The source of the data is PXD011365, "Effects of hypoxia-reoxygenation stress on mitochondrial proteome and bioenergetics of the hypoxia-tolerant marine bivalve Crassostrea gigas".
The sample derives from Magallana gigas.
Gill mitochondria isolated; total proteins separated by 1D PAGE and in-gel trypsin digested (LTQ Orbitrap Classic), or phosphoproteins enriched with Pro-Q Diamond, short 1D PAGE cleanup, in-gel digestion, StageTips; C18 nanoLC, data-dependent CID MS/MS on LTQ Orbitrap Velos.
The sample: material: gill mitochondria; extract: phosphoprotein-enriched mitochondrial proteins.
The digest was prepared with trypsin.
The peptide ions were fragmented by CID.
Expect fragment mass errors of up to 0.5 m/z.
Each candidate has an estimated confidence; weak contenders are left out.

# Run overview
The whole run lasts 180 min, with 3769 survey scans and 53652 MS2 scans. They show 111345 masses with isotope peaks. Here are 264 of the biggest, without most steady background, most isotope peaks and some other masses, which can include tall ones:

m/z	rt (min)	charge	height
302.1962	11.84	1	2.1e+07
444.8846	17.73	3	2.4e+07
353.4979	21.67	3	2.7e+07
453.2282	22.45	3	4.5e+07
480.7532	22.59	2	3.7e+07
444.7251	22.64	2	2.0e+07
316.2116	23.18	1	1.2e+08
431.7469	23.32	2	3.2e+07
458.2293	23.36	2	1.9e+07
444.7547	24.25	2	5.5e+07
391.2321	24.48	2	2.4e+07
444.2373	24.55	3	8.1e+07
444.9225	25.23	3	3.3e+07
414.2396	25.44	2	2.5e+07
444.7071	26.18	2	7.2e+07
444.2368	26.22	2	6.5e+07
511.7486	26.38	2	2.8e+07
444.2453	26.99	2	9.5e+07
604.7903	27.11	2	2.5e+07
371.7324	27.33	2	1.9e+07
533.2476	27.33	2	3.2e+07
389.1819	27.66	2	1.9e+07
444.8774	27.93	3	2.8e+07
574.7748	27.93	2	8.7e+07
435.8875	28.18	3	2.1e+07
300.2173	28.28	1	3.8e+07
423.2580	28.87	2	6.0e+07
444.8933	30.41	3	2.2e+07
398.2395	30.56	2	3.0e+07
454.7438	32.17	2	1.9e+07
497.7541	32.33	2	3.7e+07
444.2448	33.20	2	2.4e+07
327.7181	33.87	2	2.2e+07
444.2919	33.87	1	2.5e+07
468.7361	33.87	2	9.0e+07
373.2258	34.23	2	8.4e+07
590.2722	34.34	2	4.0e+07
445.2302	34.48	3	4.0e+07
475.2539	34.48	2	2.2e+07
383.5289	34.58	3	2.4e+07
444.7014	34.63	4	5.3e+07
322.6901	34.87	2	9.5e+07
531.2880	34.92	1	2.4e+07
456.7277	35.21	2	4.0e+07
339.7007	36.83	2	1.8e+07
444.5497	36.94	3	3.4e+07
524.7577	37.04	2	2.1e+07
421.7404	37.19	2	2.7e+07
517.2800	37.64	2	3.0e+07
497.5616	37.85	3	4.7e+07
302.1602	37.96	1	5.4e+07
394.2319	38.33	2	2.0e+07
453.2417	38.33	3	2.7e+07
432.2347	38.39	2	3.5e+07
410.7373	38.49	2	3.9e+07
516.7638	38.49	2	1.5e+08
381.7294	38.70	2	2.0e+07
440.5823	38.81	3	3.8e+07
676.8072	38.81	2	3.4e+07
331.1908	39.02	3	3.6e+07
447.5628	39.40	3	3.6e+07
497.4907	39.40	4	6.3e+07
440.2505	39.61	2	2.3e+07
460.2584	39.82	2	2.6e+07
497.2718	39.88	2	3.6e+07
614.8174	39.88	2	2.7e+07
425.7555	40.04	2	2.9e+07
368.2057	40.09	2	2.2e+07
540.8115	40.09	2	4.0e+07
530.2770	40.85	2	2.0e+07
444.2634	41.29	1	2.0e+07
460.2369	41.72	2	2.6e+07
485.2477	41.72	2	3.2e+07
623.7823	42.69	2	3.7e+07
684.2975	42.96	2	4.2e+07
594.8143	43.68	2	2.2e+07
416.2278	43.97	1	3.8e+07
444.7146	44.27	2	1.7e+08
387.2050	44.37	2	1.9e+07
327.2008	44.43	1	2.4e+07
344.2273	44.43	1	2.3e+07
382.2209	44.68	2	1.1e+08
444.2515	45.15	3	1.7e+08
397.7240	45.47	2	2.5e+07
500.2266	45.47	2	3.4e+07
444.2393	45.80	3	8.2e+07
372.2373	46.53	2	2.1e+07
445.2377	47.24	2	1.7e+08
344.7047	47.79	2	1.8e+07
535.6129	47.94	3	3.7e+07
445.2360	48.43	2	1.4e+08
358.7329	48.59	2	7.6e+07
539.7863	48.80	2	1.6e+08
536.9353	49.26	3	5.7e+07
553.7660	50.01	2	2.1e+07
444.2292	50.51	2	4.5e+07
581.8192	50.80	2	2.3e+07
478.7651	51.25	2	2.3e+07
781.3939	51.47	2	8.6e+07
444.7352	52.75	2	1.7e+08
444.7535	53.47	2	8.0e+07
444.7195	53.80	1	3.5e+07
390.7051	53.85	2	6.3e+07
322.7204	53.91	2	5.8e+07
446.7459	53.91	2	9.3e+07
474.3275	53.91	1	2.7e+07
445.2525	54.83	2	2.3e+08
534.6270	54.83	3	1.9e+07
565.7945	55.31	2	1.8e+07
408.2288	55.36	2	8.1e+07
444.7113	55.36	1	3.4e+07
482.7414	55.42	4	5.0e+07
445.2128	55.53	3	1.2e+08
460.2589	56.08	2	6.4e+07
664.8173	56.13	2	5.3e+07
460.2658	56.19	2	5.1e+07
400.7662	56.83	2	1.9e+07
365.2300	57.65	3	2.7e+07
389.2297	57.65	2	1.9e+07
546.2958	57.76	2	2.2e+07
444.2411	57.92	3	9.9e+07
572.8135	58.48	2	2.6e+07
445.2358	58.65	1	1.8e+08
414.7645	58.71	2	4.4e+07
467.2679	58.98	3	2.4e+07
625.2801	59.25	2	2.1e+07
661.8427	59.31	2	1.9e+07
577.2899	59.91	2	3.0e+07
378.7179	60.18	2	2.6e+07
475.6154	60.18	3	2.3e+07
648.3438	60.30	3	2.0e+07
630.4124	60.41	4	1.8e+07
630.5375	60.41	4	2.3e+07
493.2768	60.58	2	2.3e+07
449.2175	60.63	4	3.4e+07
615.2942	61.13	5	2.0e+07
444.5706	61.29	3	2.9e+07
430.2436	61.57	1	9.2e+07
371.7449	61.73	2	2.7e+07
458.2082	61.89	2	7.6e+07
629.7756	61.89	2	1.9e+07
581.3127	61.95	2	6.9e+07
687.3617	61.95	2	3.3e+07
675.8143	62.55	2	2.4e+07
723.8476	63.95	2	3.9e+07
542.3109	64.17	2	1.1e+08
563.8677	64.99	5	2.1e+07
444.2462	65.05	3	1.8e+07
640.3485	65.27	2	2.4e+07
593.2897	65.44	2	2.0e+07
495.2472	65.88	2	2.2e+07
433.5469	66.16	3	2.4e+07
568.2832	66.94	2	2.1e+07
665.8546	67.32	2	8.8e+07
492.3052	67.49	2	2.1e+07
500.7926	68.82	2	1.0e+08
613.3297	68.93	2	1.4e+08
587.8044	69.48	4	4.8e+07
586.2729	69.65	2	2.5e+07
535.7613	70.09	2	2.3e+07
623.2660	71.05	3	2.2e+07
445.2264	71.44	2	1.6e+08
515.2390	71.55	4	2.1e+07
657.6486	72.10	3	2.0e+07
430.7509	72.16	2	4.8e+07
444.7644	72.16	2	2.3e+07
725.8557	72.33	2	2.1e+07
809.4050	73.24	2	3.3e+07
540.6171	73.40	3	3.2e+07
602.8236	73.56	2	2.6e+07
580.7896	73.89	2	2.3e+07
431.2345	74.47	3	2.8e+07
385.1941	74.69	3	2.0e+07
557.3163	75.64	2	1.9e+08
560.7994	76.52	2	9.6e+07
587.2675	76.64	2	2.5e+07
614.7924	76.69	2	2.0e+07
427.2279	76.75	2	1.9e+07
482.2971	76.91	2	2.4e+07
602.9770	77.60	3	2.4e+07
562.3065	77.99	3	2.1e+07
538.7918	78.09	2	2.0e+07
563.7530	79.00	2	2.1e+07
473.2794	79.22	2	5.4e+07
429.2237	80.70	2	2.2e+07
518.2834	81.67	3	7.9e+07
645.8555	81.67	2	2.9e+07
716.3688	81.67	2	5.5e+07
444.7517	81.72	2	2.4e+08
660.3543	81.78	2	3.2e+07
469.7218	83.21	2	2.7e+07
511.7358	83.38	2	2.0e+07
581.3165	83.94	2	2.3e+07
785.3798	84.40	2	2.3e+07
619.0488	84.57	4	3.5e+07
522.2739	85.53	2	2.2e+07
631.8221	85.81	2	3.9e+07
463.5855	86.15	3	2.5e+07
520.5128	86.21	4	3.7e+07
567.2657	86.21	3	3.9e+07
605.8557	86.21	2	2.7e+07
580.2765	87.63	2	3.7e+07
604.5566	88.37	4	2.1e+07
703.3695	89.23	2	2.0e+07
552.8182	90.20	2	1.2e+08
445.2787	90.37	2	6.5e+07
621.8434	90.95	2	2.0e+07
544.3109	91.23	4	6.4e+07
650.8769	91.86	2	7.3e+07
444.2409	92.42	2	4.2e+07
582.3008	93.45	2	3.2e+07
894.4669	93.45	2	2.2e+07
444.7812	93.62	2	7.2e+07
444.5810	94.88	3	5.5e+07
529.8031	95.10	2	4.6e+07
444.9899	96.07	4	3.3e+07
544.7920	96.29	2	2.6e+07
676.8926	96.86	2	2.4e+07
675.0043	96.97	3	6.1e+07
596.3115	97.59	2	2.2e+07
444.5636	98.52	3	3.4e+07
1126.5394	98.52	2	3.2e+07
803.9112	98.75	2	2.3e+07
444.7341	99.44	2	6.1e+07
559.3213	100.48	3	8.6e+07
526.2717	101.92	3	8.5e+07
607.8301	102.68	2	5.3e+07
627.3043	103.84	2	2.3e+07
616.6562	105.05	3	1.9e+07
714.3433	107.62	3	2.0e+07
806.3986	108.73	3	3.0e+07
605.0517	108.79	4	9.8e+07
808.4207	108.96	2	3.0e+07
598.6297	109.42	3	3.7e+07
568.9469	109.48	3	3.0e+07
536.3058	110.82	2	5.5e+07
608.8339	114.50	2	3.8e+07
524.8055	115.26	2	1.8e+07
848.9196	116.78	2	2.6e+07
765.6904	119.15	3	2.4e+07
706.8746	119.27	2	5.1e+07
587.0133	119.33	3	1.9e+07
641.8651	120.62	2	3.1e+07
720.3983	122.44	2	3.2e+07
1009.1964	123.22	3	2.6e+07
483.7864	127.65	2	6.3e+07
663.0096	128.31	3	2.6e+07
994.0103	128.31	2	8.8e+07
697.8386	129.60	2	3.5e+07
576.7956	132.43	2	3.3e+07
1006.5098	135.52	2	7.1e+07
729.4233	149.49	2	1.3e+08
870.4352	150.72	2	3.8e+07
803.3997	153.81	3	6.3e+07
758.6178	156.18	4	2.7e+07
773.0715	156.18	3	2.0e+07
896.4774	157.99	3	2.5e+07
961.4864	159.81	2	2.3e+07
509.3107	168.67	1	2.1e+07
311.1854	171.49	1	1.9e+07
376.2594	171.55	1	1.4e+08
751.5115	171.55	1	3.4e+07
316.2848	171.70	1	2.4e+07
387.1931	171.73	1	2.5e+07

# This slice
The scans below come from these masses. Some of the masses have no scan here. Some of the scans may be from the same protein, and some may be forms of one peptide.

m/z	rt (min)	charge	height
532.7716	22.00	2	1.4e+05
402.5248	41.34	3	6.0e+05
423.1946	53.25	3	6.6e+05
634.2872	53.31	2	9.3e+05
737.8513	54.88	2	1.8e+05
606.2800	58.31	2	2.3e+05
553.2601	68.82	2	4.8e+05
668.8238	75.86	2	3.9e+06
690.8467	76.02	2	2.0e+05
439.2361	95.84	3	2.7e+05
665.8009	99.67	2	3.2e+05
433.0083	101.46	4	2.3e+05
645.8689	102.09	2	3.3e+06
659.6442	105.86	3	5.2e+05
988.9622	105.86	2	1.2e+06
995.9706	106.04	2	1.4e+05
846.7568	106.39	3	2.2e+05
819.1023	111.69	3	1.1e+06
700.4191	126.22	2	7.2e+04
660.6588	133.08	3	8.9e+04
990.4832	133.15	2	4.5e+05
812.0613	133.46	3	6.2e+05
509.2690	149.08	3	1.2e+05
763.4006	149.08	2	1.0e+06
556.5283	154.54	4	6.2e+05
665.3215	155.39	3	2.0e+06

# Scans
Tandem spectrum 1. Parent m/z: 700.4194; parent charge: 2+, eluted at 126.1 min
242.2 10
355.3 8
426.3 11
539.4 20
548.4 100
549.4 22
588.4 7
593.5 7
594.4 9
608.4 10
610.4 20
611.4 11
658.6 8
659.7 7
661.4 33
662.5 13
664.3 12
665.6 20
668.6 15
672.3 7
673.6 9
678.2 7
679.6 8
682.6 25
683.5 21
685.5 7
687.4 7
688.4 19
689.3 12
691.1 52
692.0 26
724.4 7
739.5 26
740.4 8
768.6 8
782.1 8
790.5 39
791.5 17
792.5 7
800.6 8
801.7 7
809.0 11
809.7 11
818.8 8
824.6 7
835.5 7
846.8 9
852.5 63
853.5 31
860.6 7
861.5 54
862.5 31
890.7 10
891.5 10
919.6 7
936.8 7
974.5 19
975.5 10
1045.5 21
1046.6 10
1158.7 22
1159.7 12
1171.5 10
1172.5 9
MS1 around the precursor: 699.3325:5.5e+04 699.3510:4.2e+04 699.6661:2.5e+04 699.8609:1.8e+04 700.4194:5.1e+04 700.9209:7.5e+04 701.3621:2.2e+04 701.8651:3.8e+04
First choice: LQIALAEIPYIR (confident, 99%)
Source protein: Hflx-type G domain-containing protein (A0A8W8NH89, Magallana gigas)
Assigned peaks: 548.4 -> y4, 852.5 -> b8, 861.5 -> y7, 691.1 -> prec-H2O(2+), 790.5 -> y6, 661.4 -> y5, 853.5 -> b8 iso1, 862.5 -> y7 iso1, 739.5 -> b7, 549.4 -> y4 iso1, 1158.7 -> y10, 1045.5 -> y9, 610.4 -> b6, 539.4 -> b5, 974.5 -> y8, 791.5 -> y6 iso1, 662.5 -> y5 iso1, 1159.7 -> y10 iso1, 426.3 -> b4, 1046.6 -> y9 iso1, 242.2 -> b2, 975.5 -> y8 iso1, 740.4 -> b7 iso1, 355.3 -> b3, 824.6 -> a8, 835.5 -> b8-NH3, 593.5 -> b6-NH3

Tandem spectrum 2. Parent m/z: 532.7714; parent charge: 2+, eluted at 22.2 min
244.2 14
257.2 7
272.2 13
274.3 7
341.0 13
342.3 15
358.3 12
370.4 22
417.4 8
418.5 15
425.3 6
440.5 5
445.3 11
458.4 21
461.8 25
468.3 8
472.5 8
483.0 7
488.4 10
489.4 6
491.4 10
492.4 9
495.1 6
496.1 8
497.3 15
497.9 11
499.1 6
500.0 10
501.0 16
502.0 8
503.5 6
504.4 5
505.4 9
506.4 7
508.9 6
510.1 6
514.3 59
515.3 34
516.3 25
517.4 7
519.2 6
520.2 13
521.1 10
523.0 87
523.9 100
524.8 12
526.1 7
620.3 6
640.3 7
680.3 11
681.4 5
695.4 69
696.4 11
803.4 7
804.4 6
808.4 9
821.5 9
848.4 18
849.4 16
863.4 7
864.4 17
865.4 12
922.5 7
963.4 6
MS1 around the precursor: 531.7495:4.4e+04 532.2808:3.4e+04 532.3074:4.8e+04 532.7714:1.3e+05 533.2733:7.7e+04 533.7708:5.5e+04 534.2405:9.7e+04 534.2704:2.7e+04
First choice: AANLYSSNPK (confident, 99%)
Source protein: hydroxyacid-oxoacid transhydrogenase (A0A8W8N6S3, Magallana gigas)
Assigned peaks: 523.9 -> prec-H2O(2+), 695.4 -> y6, 461.8 -> y8(2+), 370.4 -> b4, 342.3 -> a4, 497.3 -> y9(2+), 244.2 -> y2, 358.3 -> y3, 445.3 -> y4, 696.4 -> y6 iso1, 808.4 -> y7, 821.5 -> b8, 803.4 -> b8-H2O, 257.2 -> b3, 922.5 -> y8, 620.3 -> b6

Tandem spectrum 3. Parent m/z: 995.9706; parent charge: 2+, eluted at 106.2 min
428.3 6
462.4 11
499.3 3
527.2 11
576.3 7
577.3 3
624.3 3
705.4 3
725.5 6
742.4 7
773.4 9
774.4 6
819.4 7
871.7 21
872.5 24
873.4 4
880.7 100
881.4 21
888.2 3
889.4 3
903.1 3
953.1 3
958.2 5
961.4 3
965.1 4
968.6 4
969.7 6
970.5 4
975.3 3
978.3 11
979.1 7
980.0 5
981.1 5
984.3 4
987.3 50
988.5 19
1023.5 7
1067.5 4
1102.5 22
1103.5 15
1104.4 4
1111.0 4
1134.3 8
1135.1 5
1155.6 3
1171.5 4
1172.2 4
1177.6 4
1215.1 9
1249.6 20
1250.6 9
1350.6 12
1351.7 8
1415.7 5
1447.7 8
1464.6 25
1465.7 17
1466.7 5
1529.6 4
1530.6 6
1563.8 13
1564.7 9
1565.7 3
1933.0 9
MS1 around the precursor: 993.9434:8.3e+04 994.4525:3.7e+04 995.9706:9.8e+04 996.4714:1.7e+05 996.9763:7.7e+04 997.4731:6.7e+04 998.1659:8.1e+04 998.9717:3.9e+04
First choice: GC[Propionamide]PVVNTFDPANENPFAK (likely, 75%)
Source protein: Integrin alpha-4 (CGI_10023513, K1QIL4, Magallana gigas), if the peptide is right
Assigned peaks: 880.7 -> y16(2+), 1464.6 -> y13, 1102.5 -> y10, 871.7 -> y16-H2O(2+), 1249.6 -> y11, 1465.7 -> y13 iso1, 1103.5 -> y10 iso1, 1563.8 -> y14, 1350.6 -> y12, 527.2 -> b5, 462.4 -> y4, 1250.6 -> y11 iso1, 773.4 -> y14-H2O(2+), 1564.7 -> y14 iso1, 1351.7 -> y12 iso1, 1447.7 -> y13-NH3, 576.3 -> y5, 819.4 -> y7, 742.4 -> b7, 428.3 -> b4, 725.5 -> b7-NH3, 1415.7 -> b13, 1529.6 -> b14, 889.4 -> b8, 1155.6 -> b11-NH3, 499.3 -> a5, 624.3 -> b6-NH3, 705.4 -> y6, 577.3 -> y5 iso1

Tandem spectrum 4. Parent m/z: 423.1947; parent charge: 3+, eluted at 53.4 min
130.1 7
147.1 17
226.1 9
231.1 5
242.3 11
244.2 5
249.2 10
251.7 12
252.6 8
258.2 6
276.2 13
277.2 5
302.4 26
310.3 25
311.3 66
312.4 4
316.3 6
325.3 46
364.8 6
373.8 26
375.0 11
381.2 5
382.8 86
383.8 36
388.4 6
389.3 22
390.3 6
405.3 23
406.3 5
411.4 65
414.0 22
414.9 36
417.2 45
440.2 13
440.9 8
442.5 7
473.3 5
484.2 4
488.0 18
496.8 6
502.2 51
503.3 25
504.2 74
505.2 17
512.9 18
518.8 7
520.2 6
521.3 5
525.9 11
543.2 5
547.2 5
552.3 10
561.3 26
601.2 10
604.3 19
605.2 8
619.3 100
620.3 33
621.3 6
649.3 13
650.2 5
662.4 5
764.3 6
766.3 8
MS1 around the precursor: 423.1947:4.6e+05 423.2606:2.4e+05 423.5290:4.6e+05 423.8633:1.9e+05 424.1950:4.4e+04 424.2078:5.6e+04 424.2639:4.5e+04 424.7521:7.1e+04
First choice: unidentified

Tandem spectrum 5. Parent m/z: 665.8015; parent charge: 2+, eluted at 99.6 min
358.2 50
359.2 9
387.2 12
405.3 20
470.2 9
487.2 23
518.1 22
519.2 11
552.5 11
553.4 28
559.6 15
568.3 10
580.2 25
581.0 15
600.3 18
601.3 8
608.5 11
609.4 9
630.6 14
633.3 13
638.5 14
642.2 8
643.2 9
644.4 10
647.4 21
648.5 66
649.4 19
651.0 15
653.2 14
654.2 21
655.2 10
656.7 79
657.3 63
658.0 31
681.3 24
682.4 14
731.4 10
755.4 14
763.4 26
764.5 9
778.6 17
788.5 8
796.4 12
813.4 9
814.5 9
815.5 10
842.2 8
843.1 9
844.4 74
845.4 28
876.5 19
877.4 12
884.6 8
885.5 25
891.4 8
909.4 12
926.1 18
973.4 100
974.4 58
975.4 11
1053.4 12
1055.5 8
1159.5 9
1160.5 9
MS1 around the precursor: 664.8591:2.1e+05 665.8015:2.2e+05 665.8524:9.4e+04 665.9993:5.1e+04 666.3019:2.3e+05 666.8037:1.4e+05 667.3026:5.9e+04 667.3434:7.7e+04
First choice: NGWEYYLEEK (confident, 99%)
Source protein: NADH dehydrogenase [ubiquinone] iron-sulfur protein 4, mitochondrial (A0A8W8HMD1, Magallana gigas)
Assigned peaks: 973.4 -> y7, 656.7 -> prec-H2O(2+), 844.4 -> y6, 974.4 -> y7 iso1, 358.2 -> b3, 845.4 -> y6 iso1, 580.2 -> y8(2+), 681.3 -> y5, 487.2 -> b4, 405.3 -> y3, 909.4 -> b7-NH3, 470.2 -> b4-NH3, 813.4 -> b6, 359.2 -> b3 iso1, 1159.5 -> y8, 1055.5 -> b8

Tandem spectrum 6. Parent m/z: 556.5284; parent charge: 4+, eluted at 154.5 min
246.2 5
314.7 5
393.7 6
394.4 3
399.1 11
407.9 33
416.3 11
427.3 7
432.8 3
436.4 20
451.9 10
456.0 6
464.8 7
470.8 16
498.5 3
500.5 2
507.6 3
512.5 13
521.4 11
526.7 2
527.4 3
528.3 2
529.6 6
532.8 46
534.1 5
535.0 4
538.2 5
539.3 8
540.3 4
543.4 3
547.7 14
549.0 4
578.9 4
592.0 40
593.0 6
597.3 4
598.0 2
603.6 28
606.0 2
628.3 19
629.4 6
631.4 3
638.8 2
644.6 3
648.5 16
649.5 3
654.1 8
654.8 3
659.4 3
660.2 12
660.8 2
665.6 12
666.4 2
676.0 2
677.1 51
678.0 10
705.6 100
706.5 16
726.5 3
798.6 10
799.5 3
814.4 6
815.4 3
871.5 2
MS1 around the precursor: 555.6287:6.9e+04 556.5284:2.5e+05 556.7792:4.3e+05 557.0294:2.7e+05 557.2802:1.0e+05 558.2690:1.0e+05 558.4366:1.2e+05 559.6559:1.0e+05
First choice: TKGEPDWGGLDDLLHDLDVK (confident, 99%)
Source protein: Integrin alpha-4 (CGI_10023513, K1QIL4, Magallana gigas)
Assigned peaks: 705.6 -> y13(2+), 677.1 -> y12(2+), 532.8 -> y14(3+), 592.0 -> y10(2+), 407.9 -> b7(2+), 603.6 -> y16(3+), 436.4 -> b8(2+), 628.3 -> b6, 648.5 -> y11(2+), 470.8 -> y13(3+), 512.5 -> b10-H2O(2+), 660.2 -> b18(3+), 665.6 -> y18(3+), 416.3 -> b4, 399.1 -> b4-NH3, 521.4 -> b10(2+), 451.9 -> y12(3+), 798.6 -> y14(2+), 814.4 -> b7, 629.4 -> b6 iso1, 246.2 -> y2, 815.4 -> b7 iso1, 871.5 -> b8

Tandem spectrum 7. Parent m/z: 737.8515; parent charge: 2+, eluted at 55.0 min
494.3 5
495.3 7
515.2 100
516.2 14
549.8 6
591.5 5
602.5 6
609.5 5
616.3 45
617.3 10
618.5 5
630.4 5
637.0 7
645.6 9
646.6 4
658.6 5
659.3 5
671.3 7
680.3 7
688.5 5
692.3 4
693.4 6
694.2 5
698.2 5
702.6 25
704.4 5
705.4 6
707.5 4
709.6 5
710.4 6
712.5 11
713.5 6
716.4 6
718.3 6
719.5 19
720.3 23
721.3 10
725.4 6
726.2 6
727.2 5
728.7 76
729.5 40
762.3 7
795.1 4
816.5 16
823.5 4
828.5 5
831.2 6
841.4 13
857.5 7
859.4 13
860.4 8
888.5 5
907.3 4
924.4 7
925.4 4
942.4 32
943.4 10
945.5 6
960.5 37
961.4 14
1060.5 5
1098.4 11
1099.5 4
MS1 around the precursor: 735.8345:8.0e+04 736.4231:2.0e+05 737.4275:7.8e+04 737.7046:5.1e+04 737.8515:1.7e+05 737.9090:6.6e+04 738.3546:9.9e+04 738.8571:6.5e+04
First choice: ALTEDESLTPENR (confident, 99%)
Source protein: Hflx-type G domain-containing protein (A0A8W8NH89, Magallana gigas)
Assigned peaks: 515.2 -> y4, 728.7 -> prec-H2O(2+), 616.3 -> y5, 960.5 -> b9, 942.4 -> b9-H2O, 702.6 -> y12(2+), 816.5 -> y7, 961.4 -> b9 iso1, 516.2 -> y4 iso1, 841.4 -> b8-H2O, 859.4 -> b8, 617.3 -> y5 iso1, 943.4 -> b9-H2O iso1, 860.4 -> b8 iso1, 945.5 -> y8, 718.3 -> a7, 659.3 -> b6, 1060.5 -> y9

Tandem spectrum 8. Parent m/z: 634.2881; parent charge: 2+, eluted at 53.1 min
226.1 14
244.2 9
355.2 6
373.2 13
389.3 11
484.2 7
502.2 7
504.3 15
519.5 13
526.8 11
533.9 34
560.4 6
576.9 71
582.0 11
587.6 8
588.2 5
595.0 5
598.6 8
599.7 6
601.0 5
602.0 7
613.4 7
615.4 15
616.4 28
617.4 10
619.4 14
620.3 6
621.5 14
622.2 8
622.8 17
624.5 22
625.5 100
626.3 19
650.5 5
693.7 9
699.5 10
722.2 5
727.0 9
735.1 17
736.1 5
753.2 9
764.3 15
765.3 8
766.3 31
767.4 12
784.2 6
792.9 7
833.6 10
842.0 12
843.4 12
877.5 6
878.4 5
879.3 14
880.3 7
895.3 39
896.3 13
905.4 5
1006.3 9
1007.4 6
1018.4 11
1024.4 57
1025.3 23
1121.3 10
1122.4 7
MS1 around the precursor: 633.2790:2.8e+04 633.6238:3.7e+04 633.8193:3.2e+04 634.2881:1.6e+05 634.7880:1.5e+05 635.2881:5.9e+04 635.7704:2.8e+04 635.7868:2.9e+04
First choice: no reliable match

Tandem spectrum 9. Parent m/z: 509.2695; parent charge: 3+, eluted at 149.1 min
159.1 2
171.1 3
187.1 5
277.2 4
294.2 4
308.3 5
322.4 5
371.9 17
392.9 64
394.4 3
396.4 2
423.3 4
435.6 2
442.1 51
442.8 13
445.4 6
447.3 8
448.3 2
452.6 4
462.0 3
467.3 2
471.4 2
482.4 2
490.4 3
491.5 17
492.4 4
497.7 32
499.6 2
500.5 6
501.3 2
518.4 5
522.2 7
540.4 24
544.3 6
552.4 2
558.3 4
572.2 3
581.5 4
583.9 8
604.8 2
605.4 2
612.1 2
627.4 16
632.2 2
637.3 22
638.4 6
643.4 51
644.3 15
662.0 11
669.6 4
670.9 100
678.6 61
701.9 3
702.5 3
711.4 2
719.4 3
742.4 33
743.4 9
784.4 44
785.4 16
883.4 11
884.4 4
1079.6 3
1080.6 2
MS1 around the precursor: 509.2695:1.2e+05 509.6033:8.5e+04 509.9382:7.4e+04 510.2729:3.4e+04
First choice: GLFEPVVFDVEFK (confident, 99%)
Source protein: Integrin alpha-4 (CGI_10023513, K1QIL4, Magallana gigas)
Assigned peaks: 392.9 -> y6(2+), 678.6 -> y11(2+), 442.1 -> y7(2+), 643.4 -> b6, 784.4 -> y6, 742.4 -> b7, 540.4 -> y9(2+), 637.3 -> y5, 371.9 -> b7(2+), 785.4 -> y6 iso1, 644.3 -> b6 iso1, 883.4 -> y7, 743.4 -> b7 iso1, 447.3 -> b4, 522.2 -> y4, 544.3 -> b5, 445.4 -> b8(2+), 638.4 -> y5 iso1, 277.2 -> y2-NH3, 423.3 -> y3, 884.4 -> y7 iso1, 294.2 -> y2, 171.1 -> b2, 1079.6 -> y9, 604.8 -> y10(2+), 552.4 -> b10(2+), 1080.6 -> y9 iso1, 448.3 -> b4 iso1

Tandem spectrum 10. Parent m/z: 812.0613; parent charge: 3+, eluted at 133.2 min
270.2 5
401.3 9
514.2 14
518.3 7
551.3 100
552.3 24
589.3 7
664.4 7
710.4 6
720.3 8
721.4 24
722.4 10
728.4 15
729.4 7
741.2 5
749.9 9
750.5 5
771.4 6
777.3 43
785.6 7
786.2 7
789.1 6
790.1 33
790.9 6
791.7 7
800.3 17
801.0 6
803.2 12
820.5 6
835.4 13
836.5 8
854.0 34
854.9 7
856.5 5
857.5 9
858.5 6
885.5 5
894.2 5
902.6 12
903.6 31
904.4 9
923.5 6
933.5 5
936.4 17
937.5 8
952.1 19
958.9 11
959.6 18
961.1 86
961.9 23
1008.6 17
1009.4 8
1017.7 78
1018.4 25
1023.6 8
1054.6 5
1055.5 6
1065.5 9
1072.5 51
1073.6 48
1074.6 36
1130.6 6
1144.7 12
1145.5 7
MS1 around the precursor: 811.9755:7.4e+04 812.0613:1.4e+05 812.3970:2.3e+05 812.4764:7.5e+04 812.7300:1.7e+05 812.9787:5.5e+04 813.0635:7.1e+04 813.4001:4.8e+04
First choice: SSLLLDVKPWDDETDMAELEK (confident, 99%)
Source protein: Elongation factor 1-beta (CGI_10021397, K1RCW3, Magallana gigas)
Assigned peaks: 961.1 -> y16(2+), 1017.7 -> y17(2+), 854.0 -> y14(2+), 790.1 -> y13(2+), 903.6 -> y15(2+), 952.1 -> y16-H2O(2+), 936.4 -> y8, 800.3 -> b14(2+), 1008.6 -> y17-H2O(2+), 728.4 -> b7, 514.2 -> b5, 835.4 -> y7, 1144.7 -> b20(2+), 958.9 -> b17(2+), 749.9 -> b13(2+), 1065.5 -> y9, 401.3 -> b4, 836.5 -> y7 iso1, 720.3 -> y6, 1023.6 -> b18(2+), 937.5 -> y8 iso1, 589.3 -> y5, 729.4 -> b7 iso1, 518.3 -> y4, 923.5 -> b16(2+), 1130.6 -> y19(2+), 856.5 -> b8

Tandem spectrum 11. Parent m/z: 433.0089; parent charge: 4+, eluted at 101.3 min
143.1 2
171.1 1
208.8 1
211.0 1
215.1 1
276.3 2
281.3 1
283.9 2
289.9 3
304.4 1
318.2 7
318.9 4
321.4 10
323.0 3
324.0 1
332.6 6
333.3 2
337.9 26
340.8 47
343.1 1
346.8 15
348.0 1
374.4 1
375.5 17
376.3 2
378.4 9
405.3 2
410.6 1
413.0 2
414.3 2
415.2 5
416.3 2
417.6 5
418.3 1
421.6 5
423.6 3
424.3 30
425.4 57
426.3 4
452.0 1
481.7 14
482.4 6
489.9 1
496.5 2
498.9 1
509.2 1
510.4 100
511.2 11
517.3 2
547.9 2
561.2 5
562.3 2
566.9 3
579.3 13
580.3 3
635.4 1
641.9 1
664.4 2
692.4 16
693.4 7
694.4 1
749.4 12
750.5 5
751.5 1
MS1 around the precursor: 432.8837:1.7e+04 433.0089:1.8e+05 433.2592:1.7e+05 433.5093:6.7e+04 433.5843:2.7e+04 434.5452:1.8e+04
First choice: EIRPTLGIVDPLHLR (confident, 99%)
Source protein: hydroxyacid-oxoacid transhydrogenase (A0A8W8N6S3, Magallana gigas)
Assigned peaks: 510.4 -> y9(2+), 425.4 -> y3 or y7(2+), 340.8 -> y9(3+), 692.4 -> b6-H2O, 346.8 -> b6-H2O(2+), 579.3 -> b5-H2O, 749.4 -> b7-H2O, 378.4 -> y10(3+), 318.2 -> y5(2+), 566.9 -> y10(2+)

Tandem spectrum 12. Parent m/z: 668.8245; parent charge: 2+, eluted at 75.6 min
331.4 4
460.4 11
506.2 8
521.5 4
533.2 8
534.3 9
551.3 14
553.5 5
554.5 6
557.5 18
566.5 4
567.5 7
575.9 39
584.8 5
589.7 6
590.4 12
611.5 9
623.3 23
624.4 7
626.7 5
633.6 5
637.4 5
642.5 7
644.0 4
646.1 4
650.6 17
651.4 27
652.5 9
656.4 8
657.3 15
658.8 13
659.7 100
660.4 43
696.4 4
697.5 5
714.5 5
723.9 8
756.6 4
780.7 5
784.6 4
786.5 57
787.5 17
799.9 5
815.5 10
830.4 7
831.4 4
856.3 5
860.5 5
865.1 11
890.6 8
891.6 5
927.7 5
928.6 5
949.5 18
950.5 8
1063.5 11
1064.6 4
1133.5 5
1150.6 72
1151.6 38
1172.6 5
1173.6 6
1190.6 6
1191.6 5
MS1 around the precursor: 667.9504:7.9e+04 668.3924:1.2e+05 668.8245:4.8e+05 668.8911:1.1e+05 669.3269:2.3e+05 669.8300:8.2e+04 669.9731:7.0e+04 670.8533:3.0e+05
First choice: SVSNYYYEALK (confident, 99%)
Source protein: Cytochrome b (CYTB, C3S781, Magallana gigas)
Assigned peaks: 659.7 -> prec-H2O(2+), 1150.6 -> y9, 786.5 -> y6, 575.9 -> y9(2+), 1151.6 -> y9 iso1, 623.3 -> y5, 949.5 -> y7, 787.5 -> y6 iso1, 551.3 -> b5, 1063.5 -> y8, 460.4 -> y4, 534.3 -> b5-NH3, 950.5 -> y7 iso1, 533.2 -> b5-H2O, 624.4 -> y5 iso1, 1173.6 -> b10-NH3, 1190.6 -> b10, 1133.5 -> y9-NH3, 1191.6 -> b10 iso1, 860.5 -> b7-NH3, 1172.6 -> b10-H2O, 714.5 -> b6, 331.4 -> y3, 696.4 -> b6-H2O, 1064.6 -> y8 iso1

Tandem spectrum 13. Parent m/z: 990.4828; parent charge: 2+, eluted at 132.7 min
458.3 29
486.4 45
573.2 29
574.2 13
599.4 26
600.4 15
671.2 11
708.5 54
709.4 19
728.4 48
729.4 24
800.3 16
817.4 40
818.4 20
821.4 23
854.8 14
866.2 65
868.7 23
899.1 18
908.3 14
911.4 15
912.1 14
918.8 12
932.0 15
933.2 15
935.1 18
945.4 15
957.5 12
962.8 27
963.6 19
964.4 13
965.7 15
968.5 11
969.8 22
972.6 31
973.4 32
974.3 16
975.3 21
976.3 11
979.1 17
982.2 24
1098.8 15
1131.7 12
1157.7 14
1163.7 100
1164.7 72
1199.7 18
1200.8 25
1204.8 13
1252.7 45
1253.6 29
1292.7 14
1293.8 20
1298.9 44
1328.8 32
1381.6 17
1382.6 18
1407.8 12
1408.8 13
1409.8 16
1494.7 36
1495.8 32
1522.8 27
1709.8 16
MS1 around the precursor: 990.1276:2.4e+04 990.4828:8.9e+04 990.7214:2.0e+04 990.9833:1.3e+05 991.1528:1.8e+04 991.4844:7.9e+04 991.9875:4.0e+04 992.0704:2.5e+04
First choice: [Acetyl]-TENWDEPAPAVELPEIK (confident, 99%)
Source protein: Small ribosomal subunit protein uS7 domain-containing protein (A0A8W8KT73, Magallana gigas)
Assigned peaks: 1163.7 -> y11, 1164.7 -> y11 iso1, 728.4 -> y6, 486.4 -> y4, 1252.7 -> b11, 817.4 -> b6, 1494.7 -> b13, 1495.8 -> b13 iso1, 1253.6 -> b11 iso1, 573.2 -> b4, 599.4 -> y5, 729.4 -> y6 iso1, 818.4 -> b6 iso1, 1382.6 -> b12 iso1, 1381.6 -> b12, 800.3 -> b6-NH3, 1292.7 -> y12, 574.2 -> b4 iso1, 1408.8 -> y13 iso1, 1407.8 -> y13, 671.2 -> b5-NH3

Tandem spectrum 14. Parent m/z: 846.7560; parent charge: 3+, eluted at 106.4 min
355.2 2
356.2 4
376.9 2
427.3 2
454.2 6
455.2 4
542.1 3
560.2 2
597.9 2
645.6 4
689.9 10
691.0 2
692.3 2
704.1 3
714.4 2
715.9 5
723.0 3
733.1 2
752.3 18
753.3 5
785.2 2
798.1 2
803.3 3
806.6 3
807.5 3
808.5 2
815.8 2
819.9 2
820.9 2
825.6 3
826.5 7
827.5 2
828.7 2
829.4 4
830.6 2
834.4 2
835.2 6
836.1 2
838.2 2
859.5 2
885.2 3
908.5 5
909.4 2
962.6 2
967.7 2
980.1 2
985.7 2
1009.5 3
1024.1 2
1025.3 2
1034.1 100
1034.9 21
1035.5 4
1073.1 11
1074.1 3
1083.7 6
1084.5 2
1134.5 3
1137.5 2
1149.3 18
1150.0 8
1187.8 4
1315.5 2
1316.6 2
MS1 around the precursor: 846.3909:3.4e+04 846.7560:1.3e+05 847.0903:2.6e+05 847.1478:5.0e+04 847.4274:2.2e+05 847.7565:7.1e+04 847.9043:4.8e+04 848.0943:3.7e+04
First choice: QIMVPEQTDISC[Propionamide]LTGVPEEHIK (possible, 40%)
Source protein: NADH dehydrogenase [ubiquinone] iron-sulfur protein 4, mitochondrial (A0A8W8HMD1, Magallana gigas), if the peptide is right
Assigned peaks: 1034.1 -> y18(2+), 752.3 -> y6, 1149.3 -> y20(2+), 689.9 -> y18(3+), 826.5 -> b7, 1083.7 -> y19(2+), 454.2 -> b4-H2O, 753.3 -> y6 iso1, 908.5 -> y8, 356.2 -> b3-NH3, 1009.5 -> y9, 355.2 -> b3-H2O, 827.5 -> b7 iso1

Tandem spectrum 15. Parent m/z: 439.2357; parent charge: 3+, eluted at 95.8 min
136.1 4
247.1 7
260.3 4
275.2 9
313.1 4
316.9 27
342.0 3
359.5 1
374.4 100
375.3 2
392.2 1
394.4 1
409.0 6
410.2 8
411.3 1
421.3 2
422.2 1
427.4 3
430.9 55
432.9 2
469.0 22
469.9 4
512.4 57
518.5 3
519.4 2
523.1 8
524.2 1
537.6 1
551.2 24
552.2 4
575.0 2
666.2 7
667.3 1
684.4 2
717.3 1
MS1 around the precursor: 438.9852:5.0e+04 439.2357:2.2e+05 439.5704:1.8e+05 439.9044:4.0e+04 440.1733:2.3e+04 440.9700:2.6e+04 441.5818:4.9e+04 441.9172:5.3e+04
First choice: EYYLDIPFKK (confident, 99%)
Source protein: Docking protein 1 (CGI_10014378, K1Q7H3, Magallana gigas)
Assigned peaks: 374.4 -> y6(2+), 512.4 -> y8(2+), 430.9 -> y7(2+), 316.9 -> y5(2+), 551.2 -> b4-H2O, 275.2 -> y2, 666.2 -> b5-H2O, 136.1 -> imm. Y, 552.2 -> b4-H2O iso1, 260.3 -> y4(2+), 684.4 -> b5, 667.3 -> b5-H2O iso1

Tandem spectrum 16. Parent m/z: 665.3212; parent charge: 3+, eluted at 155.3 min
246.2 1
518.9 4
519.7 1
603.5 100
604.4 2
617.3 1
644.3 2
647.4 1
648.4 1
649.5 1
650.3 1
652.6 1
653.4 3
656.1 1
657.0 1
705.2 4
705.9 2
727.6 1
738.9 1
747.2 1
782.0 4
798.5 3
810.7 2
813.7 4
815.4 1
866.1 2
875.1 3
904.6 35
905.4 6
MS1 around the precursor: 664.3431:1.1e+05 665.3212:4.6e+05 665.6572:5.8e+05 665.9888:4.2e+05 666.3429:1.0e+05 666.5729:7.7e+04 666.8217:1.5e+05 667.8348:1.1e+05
Against scan 6, the neutral mass is about 229.14 Da lighter. Shared peaks include that scan's y13(2+), y14(2+) and y16(3+).
First choice: GEPDWGGLDDLLHDLDVK (probable, 90%)
Source protein: Integrin alpha-4 (CGI_10023513, K1QIL4, Magallana gigas)
Assigned peaks: 603.5 -> y16(3+), 904.6 -> y16(2+), 705.2 -> y13(2+), 798.5 -> y14(2+), 875.1 -> b16(2+), 866.1 -> b16-H2O(2+)

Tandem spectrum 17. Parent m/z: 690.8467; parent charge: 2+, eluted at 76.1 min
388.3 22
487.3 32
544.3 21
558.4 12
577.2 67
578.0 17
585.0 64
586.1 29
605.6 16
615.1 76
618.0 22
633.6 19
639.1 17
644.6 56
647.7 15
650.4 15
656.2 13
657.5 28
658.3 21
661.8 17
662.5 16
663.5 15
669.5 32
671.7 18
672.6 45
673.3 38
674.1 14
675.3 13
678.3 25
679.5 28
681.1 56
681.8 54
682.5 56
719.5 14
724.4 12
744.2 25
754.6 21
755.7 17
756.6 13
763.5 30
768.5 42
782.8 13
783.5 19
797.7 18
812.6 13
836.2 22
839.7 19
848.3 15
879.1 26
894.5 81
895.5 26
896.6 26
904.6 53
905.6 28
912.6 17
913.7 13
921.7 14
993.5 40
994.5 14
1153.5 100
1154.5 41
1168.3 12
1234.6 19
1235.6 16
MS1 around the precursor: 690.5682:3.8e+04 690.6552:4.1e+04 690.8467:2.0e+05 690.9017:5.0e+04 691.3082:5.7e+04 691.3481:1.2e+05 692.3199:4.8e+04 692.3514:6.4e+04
First choice: NIC[Carbamidomethyl]VMTDSTLVK (confident, 99%)
Source protein: hydroxyacid-oxoacid transhydrogenase (A0A8W8N6S3, Magallana gigas)
Assigned peaks: 1153.5 -> y10, 894.5 -> y8, 577.2 -> y10(2+), 681.8 -> prec-H2O(2+), 1154.5 -> y10 iso1, 993.5 -> y9, 487.3 -> b4, 763.5 -> y7, 895.5 -> y8 iso1, 388.3 -> b3, 1234.6 -> b11, 662.5 -> y6, 1235.6 -> b11 iso1, 719.5 -> b6, 994.5 -> y9 iso1

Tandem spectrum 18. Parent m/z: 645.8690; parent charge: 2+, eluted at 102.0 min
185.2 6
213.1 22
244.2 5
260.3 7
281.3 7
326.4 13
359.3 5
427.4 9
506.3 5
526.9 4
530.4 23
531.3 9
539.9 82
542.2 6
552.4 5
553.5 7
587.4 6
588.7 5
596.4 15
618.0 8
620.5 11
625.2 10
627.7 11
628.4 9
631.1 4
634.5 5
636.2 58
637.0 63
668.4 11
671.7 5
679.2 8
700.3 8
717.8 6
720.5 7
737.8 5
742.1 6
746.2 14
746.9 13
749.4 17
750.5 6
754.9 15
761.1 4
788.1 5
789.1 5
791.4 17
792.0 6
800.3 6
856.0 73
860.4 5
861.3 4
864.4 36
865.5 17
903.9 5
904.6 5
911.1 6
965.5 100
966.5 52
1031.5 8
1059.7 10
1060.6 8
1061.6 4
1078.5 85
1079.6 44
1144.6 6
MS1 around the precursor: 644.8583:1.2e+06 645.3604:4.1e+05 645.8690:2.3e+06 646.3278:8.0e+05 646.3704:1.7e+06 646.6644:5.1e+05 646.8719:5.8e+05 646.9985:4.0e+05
First choice: VLITDENFVLK (confident, 99%)
Source protein: a variant or close relative of Integrin alpha-4 (CGI_10023513, K1QIL4, Magallana gigas)
Assigned peaks: 965.5 -> y8, 1078.5 -> y9, 539.9 -> y9(2+), 637.0 -> prec-H2O(2+), 966.5 -> y8 iso1, 1079.6 -> y9 iso1, 864.4 -> y7, 213.1 -> b2, 865.5 -> y7 iso1, 749.4 -> y6, 596.4 -> y10(2+), 326.4 -> b3, 620.5 -> y5, 427.4 -> b4, 1031.5 -> b9, 260.3 -> y2, 542.2 -> b5, 1144.6 -> b10, 185.2 -> a2, 750.5 -> y6 iso1, 904.6 -> a8, 506.3 -> y4, 359.3 -> y3

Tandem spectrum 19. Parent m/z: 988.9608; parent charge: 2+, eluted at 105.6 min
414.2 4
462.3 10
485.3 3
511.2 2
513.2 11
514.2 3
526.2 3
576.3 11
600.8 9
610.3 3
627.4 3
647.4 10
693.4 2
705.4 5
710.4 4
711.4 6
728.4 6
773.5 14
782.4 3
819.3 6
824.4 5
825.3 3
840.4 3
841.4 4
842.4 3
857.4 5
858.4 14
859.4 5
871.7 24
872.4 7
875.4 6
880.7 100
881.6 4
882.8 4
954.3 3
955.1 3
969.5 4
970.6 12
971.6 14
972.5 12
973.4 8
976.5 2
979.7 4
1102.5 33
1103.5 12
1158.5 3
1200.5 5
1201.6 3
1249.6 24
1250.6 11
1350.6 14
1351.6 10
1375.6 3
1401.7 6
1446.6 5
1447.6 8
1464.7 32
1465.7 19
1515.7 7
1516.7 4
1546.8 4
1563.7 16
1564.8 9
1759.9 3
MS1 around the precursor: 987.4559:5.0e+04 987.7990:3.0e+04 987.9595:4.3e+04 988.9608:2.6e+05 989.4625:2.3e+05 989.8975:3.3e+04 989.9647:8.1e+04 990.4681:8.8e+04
First choice: GC[Carbamidomethyl]PVVNTFDPANENPFAK (confident, 99%)
Source protein: Integrin alpha-4 (CGI_10023513, K1QIL4, Magallana gigas)
Assigned peaks: 880.7 -> y16(2+), 1102.5 -> y10, 1464.7 -> y13, 1249.6 -> y11, 1465.7 -> y13 iso1, 1563.7 -> y14, 858.4 -> b8-NH3, 1350.6 -> y12, 773.5 -> y14-H2O(2+), 1103.5 -> y10 iso1, 1250.6 -> y11 iso1, 576.3 -> y5, 513.2 -> b5, 462.3 -> y4, 1351.6 -> y12 iso1, 1564.8 -> y14 iso1, 1447.6 -> y13-NH3, 872.4 -> y8-H2O, 1515.7 -> b14, 711.4 -> b7-NH3, 875.4 -> b8, 819.3 -> y7, 728.4 -> b7, 705.4 -> y6, 859.4 -> b8-NH3 iso1, 1446.6 -> y13-H2O, 857.4 -> b8-H2O, 414.2 -> b4, 710.4 -> b7-H2O, 1516.7 -> b14 iso1, 1546.8 -> y14-NH3, 969.5 -> y9-H2O, 1759.9 -> y16, 1158.5 -> b11, 610.3 -> b6-NH3, 514.2 -> b5 iso1, 782.4 -> y14(2+), 627.4 -> b6

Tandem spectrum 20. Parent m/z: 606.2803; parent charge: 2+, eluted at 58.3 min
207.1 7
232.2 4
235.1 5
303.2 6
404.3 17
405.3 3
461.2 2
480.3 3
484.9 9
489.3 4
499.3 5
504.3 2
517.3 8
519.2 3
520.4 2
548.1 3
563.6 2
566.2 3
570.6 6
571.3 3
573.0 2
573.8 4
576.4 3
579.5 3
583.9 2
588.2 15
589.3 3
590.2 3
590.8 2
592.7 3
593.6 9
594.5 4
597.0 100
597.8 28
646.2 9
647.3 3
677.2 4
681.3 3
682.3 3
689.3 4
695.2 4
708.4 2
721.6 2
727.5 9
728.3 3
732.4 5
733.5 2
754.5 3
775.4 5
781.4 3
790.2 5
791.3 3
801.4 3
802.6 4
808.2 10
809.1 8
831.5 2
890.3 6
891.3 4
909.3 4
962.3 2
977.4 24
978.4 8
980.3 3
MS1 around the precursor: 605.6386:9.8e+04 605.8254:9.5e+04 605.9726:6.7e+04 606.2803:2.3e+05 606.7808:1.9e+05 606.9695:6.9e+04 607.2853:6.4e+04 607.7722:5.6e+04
First choice: SFSDEEITAGR (confident, 99%)
Source protein: Failed axon connections-like protein (A0A8W8KXW6, Magallana gigas)
Assigned peaks: 597.0 -> prec-H2O(2+), 977.4 -> y9, 404.3 -> y4, 808.2 -> b7, 646.2 -> y6, 517.3 -> y5, 978.4 -> y9 iso1, 207.1 -> a2, 303.2 -> y3, 890.3 -> y8, 499.3 -> y5-H2O, 790.2 -> b7-H2O, 775.4 -> y7, 235.1 -> b2, 232.2 -> y2, 695.2 -> b6, 677.2 -> b6-H2O, 909.3 -> b8, 405.3 -> y4 iso1, 980.3 -> b9, 566.2 -> b5, 647.3 -> y6 iso1, 791.3 -> b7-H2O iso1, 962.3 -> b9-H2O

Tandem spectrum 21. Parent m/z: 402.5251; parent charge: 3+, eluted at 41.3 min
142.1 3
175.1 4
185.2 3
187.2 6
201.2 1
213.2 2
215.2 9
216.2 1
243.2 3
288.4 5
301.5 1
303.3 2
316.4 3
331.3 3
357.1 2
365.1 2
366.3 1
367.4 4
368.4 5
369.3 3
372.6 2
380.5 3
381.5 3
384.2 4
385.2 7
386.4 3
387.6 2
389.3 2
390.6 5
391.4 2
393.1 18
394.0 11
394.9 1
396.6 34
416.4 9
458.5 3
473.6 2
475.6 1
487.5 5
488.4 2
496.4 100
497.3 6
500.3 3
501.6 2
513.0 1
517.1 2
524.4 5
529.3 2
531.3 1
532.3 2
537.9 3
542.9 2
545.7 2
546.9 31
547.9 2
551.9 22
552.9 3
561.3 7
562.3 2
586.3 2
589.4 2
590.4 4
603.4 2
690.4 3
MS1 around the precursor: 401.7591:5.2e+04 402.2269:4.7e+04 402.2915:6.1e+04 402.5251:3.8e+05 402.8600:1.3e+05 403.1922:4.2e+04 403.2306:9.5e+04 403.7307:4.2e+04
First choice: LTC[Carbamidomethyl]SLMMHGR (confident, 99%)
Source protein: Small ribosomal subunit protein uS7 domain-containing protein (A0A8W8KT73, Magallana gigas)
Assigned peaks: 496.4 -> y8(2+), 396.6 -> prec-H2O(3+), 546.9 -> y9(2+), 215.2 -> b2, 416.4 -> y7(2+), 187.2 -> a2, 175.1 -> y1, 500.3 -> y4

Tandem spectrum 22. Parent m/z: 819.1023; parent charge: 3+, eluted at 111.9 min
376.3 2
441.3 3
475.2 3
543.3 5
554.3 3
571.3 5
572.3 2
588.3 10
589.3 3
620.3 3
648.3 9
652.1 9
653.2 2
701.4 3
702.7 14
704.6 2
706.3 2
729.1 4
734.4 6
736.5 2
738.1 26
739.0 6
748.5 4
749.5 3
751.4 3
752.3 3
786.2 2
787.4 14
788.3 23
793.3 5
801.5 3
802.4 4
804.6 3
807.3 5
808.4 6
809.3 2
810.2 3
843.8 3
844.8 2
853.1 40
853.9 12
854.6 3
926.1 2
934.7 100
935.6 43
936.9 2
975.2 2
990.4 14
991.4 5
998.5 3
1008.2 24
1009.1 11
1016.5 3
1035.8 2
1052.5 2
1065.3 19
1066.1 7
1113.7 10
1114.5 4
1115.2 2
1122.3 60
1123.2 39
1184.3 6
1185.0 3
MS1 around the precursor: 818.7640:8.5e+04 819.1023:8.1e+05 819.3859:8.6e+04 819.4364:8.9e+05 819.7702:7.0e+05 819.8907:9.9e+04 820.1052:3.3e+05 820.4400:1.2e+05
First choice: VINNFYMVATPEVYITKPVEK (confident, 99%)
Source protein: Integrin alpha-4 (CGI_10023513, K1QIL4, Magallana gigas)
Assigned peaks: 934.7 -> y16(2+), 1122.3 -> y19(2+), 853.1 -> y15(2+), 738.1 -> y13(2+), 1008.2 -> y17(2+), 1065.3 -> y18(2+), 702.7 -> y12(2+), 787.4 -> y14(2+), 588.3 -> b5, 652.1 -> y11(2+), 734.4 -> b6-NH3, 571.3 -> b5-NH3, 751.4 -> b6, 589.3 -> b5 iso1, 701.4 -> y6, 441.3 -> b4, 1052.5 -> b9, 572.3 -> b5-NH3 iso1

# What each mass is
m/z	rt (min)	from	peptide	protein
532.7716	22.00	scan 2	AANLYSSNPK	hydroxyacid-oxoacid transhydrogenase (A0A8W8N6S3)
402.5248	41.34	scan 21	LTC[Carbamidomethyl]SLMMHGR	Small ribosomal subunit protein uS7 domain-containing protein (A0A8W8KT73)
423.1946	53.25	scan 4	not assigned	-
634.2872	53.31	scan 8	not assigned	-
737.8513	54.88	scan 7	ALTEDESLTPENR	Hflx-type G domain-containing protein (A0A8W8NH89)
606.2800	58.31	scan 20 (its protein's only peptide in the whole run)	SFSDEEITAGR	Failed axon connections-like protein (A0A8W8KXW6) (rests on one peptide)
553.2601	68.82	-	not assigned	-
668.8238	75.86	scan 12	SVSNYYYEALK	CYTB
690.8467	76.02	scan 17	NIC[Carbamidomethyl]VMTDSTLVK	hydroxyacid-oxoacid transhydrogenase (A0A8W8N6S3)
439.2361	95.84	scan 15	EYYLDIPFKK	Docking protein 1 (K1Q7H3)
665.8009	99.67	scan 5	NGWEYYLEEK	NADH dehydrogenase [ubiquinone] iron-sulfur protein 4, mitochondrial (A0A8W8HMD1)
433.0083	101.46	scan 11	EIRPTLGIVDPLHLR	hydroxyacid-oxoacid transhydrogenase (A0A8W8N6S3)
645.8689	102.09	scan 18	VLITDENFVLK	a variant or close relative of Integrin alpha-4 (K1QIL4)
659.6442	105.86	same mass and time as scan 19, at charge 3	GC[Carbamidomethyl]PVVNTFDPANENPFAK	Integrin alpha-4 (K1QIL4)
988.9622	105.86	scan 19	GC[Carbamidomethyl]PVVNTFDPANENPFAK	Integrin alpha-4 (K1QIL4)
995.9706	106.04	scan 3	GC[Propionamide]PVVNTFDPANENPFAK (uncertain)	Integrin alpha-4 (K1QIL4), if the peptide is right
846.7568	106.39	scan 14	QIMVPEQTDISC[Propionamide]LTGVPEEHIK (only a guess)	NADH dehydrogenase [ubiquinone] iron-sulfur protein 4, mitochondrial (A0A8W8HMD1), if the peptide is right
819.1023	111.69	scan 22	VINNFYMVATPEVYITKPVEK	Integrin alpha-4 (K1QIL4)
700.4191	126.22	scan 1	LQIALAEIPYIR	Hflx-type G domain-containing protein (A0A8W8NH89)
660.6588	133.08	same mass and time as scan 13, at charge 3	[Acetyl]-TENWDEPAPAVELPEIK	Small ribosomal subunit protein uS7 domain-containing protein (A0A8W8KT73)
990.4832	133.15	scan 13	[Acetyl]-TENWDEPAPAVELPEIK	Small ribosomal subunit protein uS7 domain-containing protein (A0A8W8KT73)
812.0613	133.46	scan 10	SSLLLDVKPWDDETDMAELEK	Elongation factor 1-beta (K1RCW3)
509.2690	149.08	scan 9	GLFEPVVFDVEFK	Integrin alpha-4 (K1QIL4)
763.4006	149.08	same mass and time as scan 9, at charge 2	GLFEPVVFDVEFK	Integrin alpha-4 (K1QIL4)
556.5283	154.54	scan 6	TKGEPDWGGLDDLLHDLDVK	Integrin alpha-4 (K1QIL4)
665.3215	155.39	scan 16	GEPDWGGLDDLLHDLDVK	Integrin alpha-4 (K1QIL4)

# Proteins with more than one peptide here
- Scans 1 and 7: 2 peptides of Hflx-type G domain-containing protein (A0A8W8NH89, Magallana gigas). These scans cover residues 242-253 and 340-352 of its 545 residues.
- Scans 2, 11 and 17: 3 peptides of hydroxyacid-oxoacid transhydrogenase (A0A8W8N6S3, Magallana gigas). These scans cover residues 76-87, 149-158 and 216-230 of its 468 residues.
- Scans 6, 9, 16, 18, 19 and 22: 6 peptides of Integrin alpha-4 (CGI_10023513, K1QIL4, Magallana gigas) or of its close relatives. Scan 3 may belong here too.
- Scans 13 and 21: 2 peptides of Small ribosomal subunit protein uS7 domain-containing protein (A0A8W8KT73, Magallana gigas). These scans cover residues 44-60 and 114-123 of its 246 residues.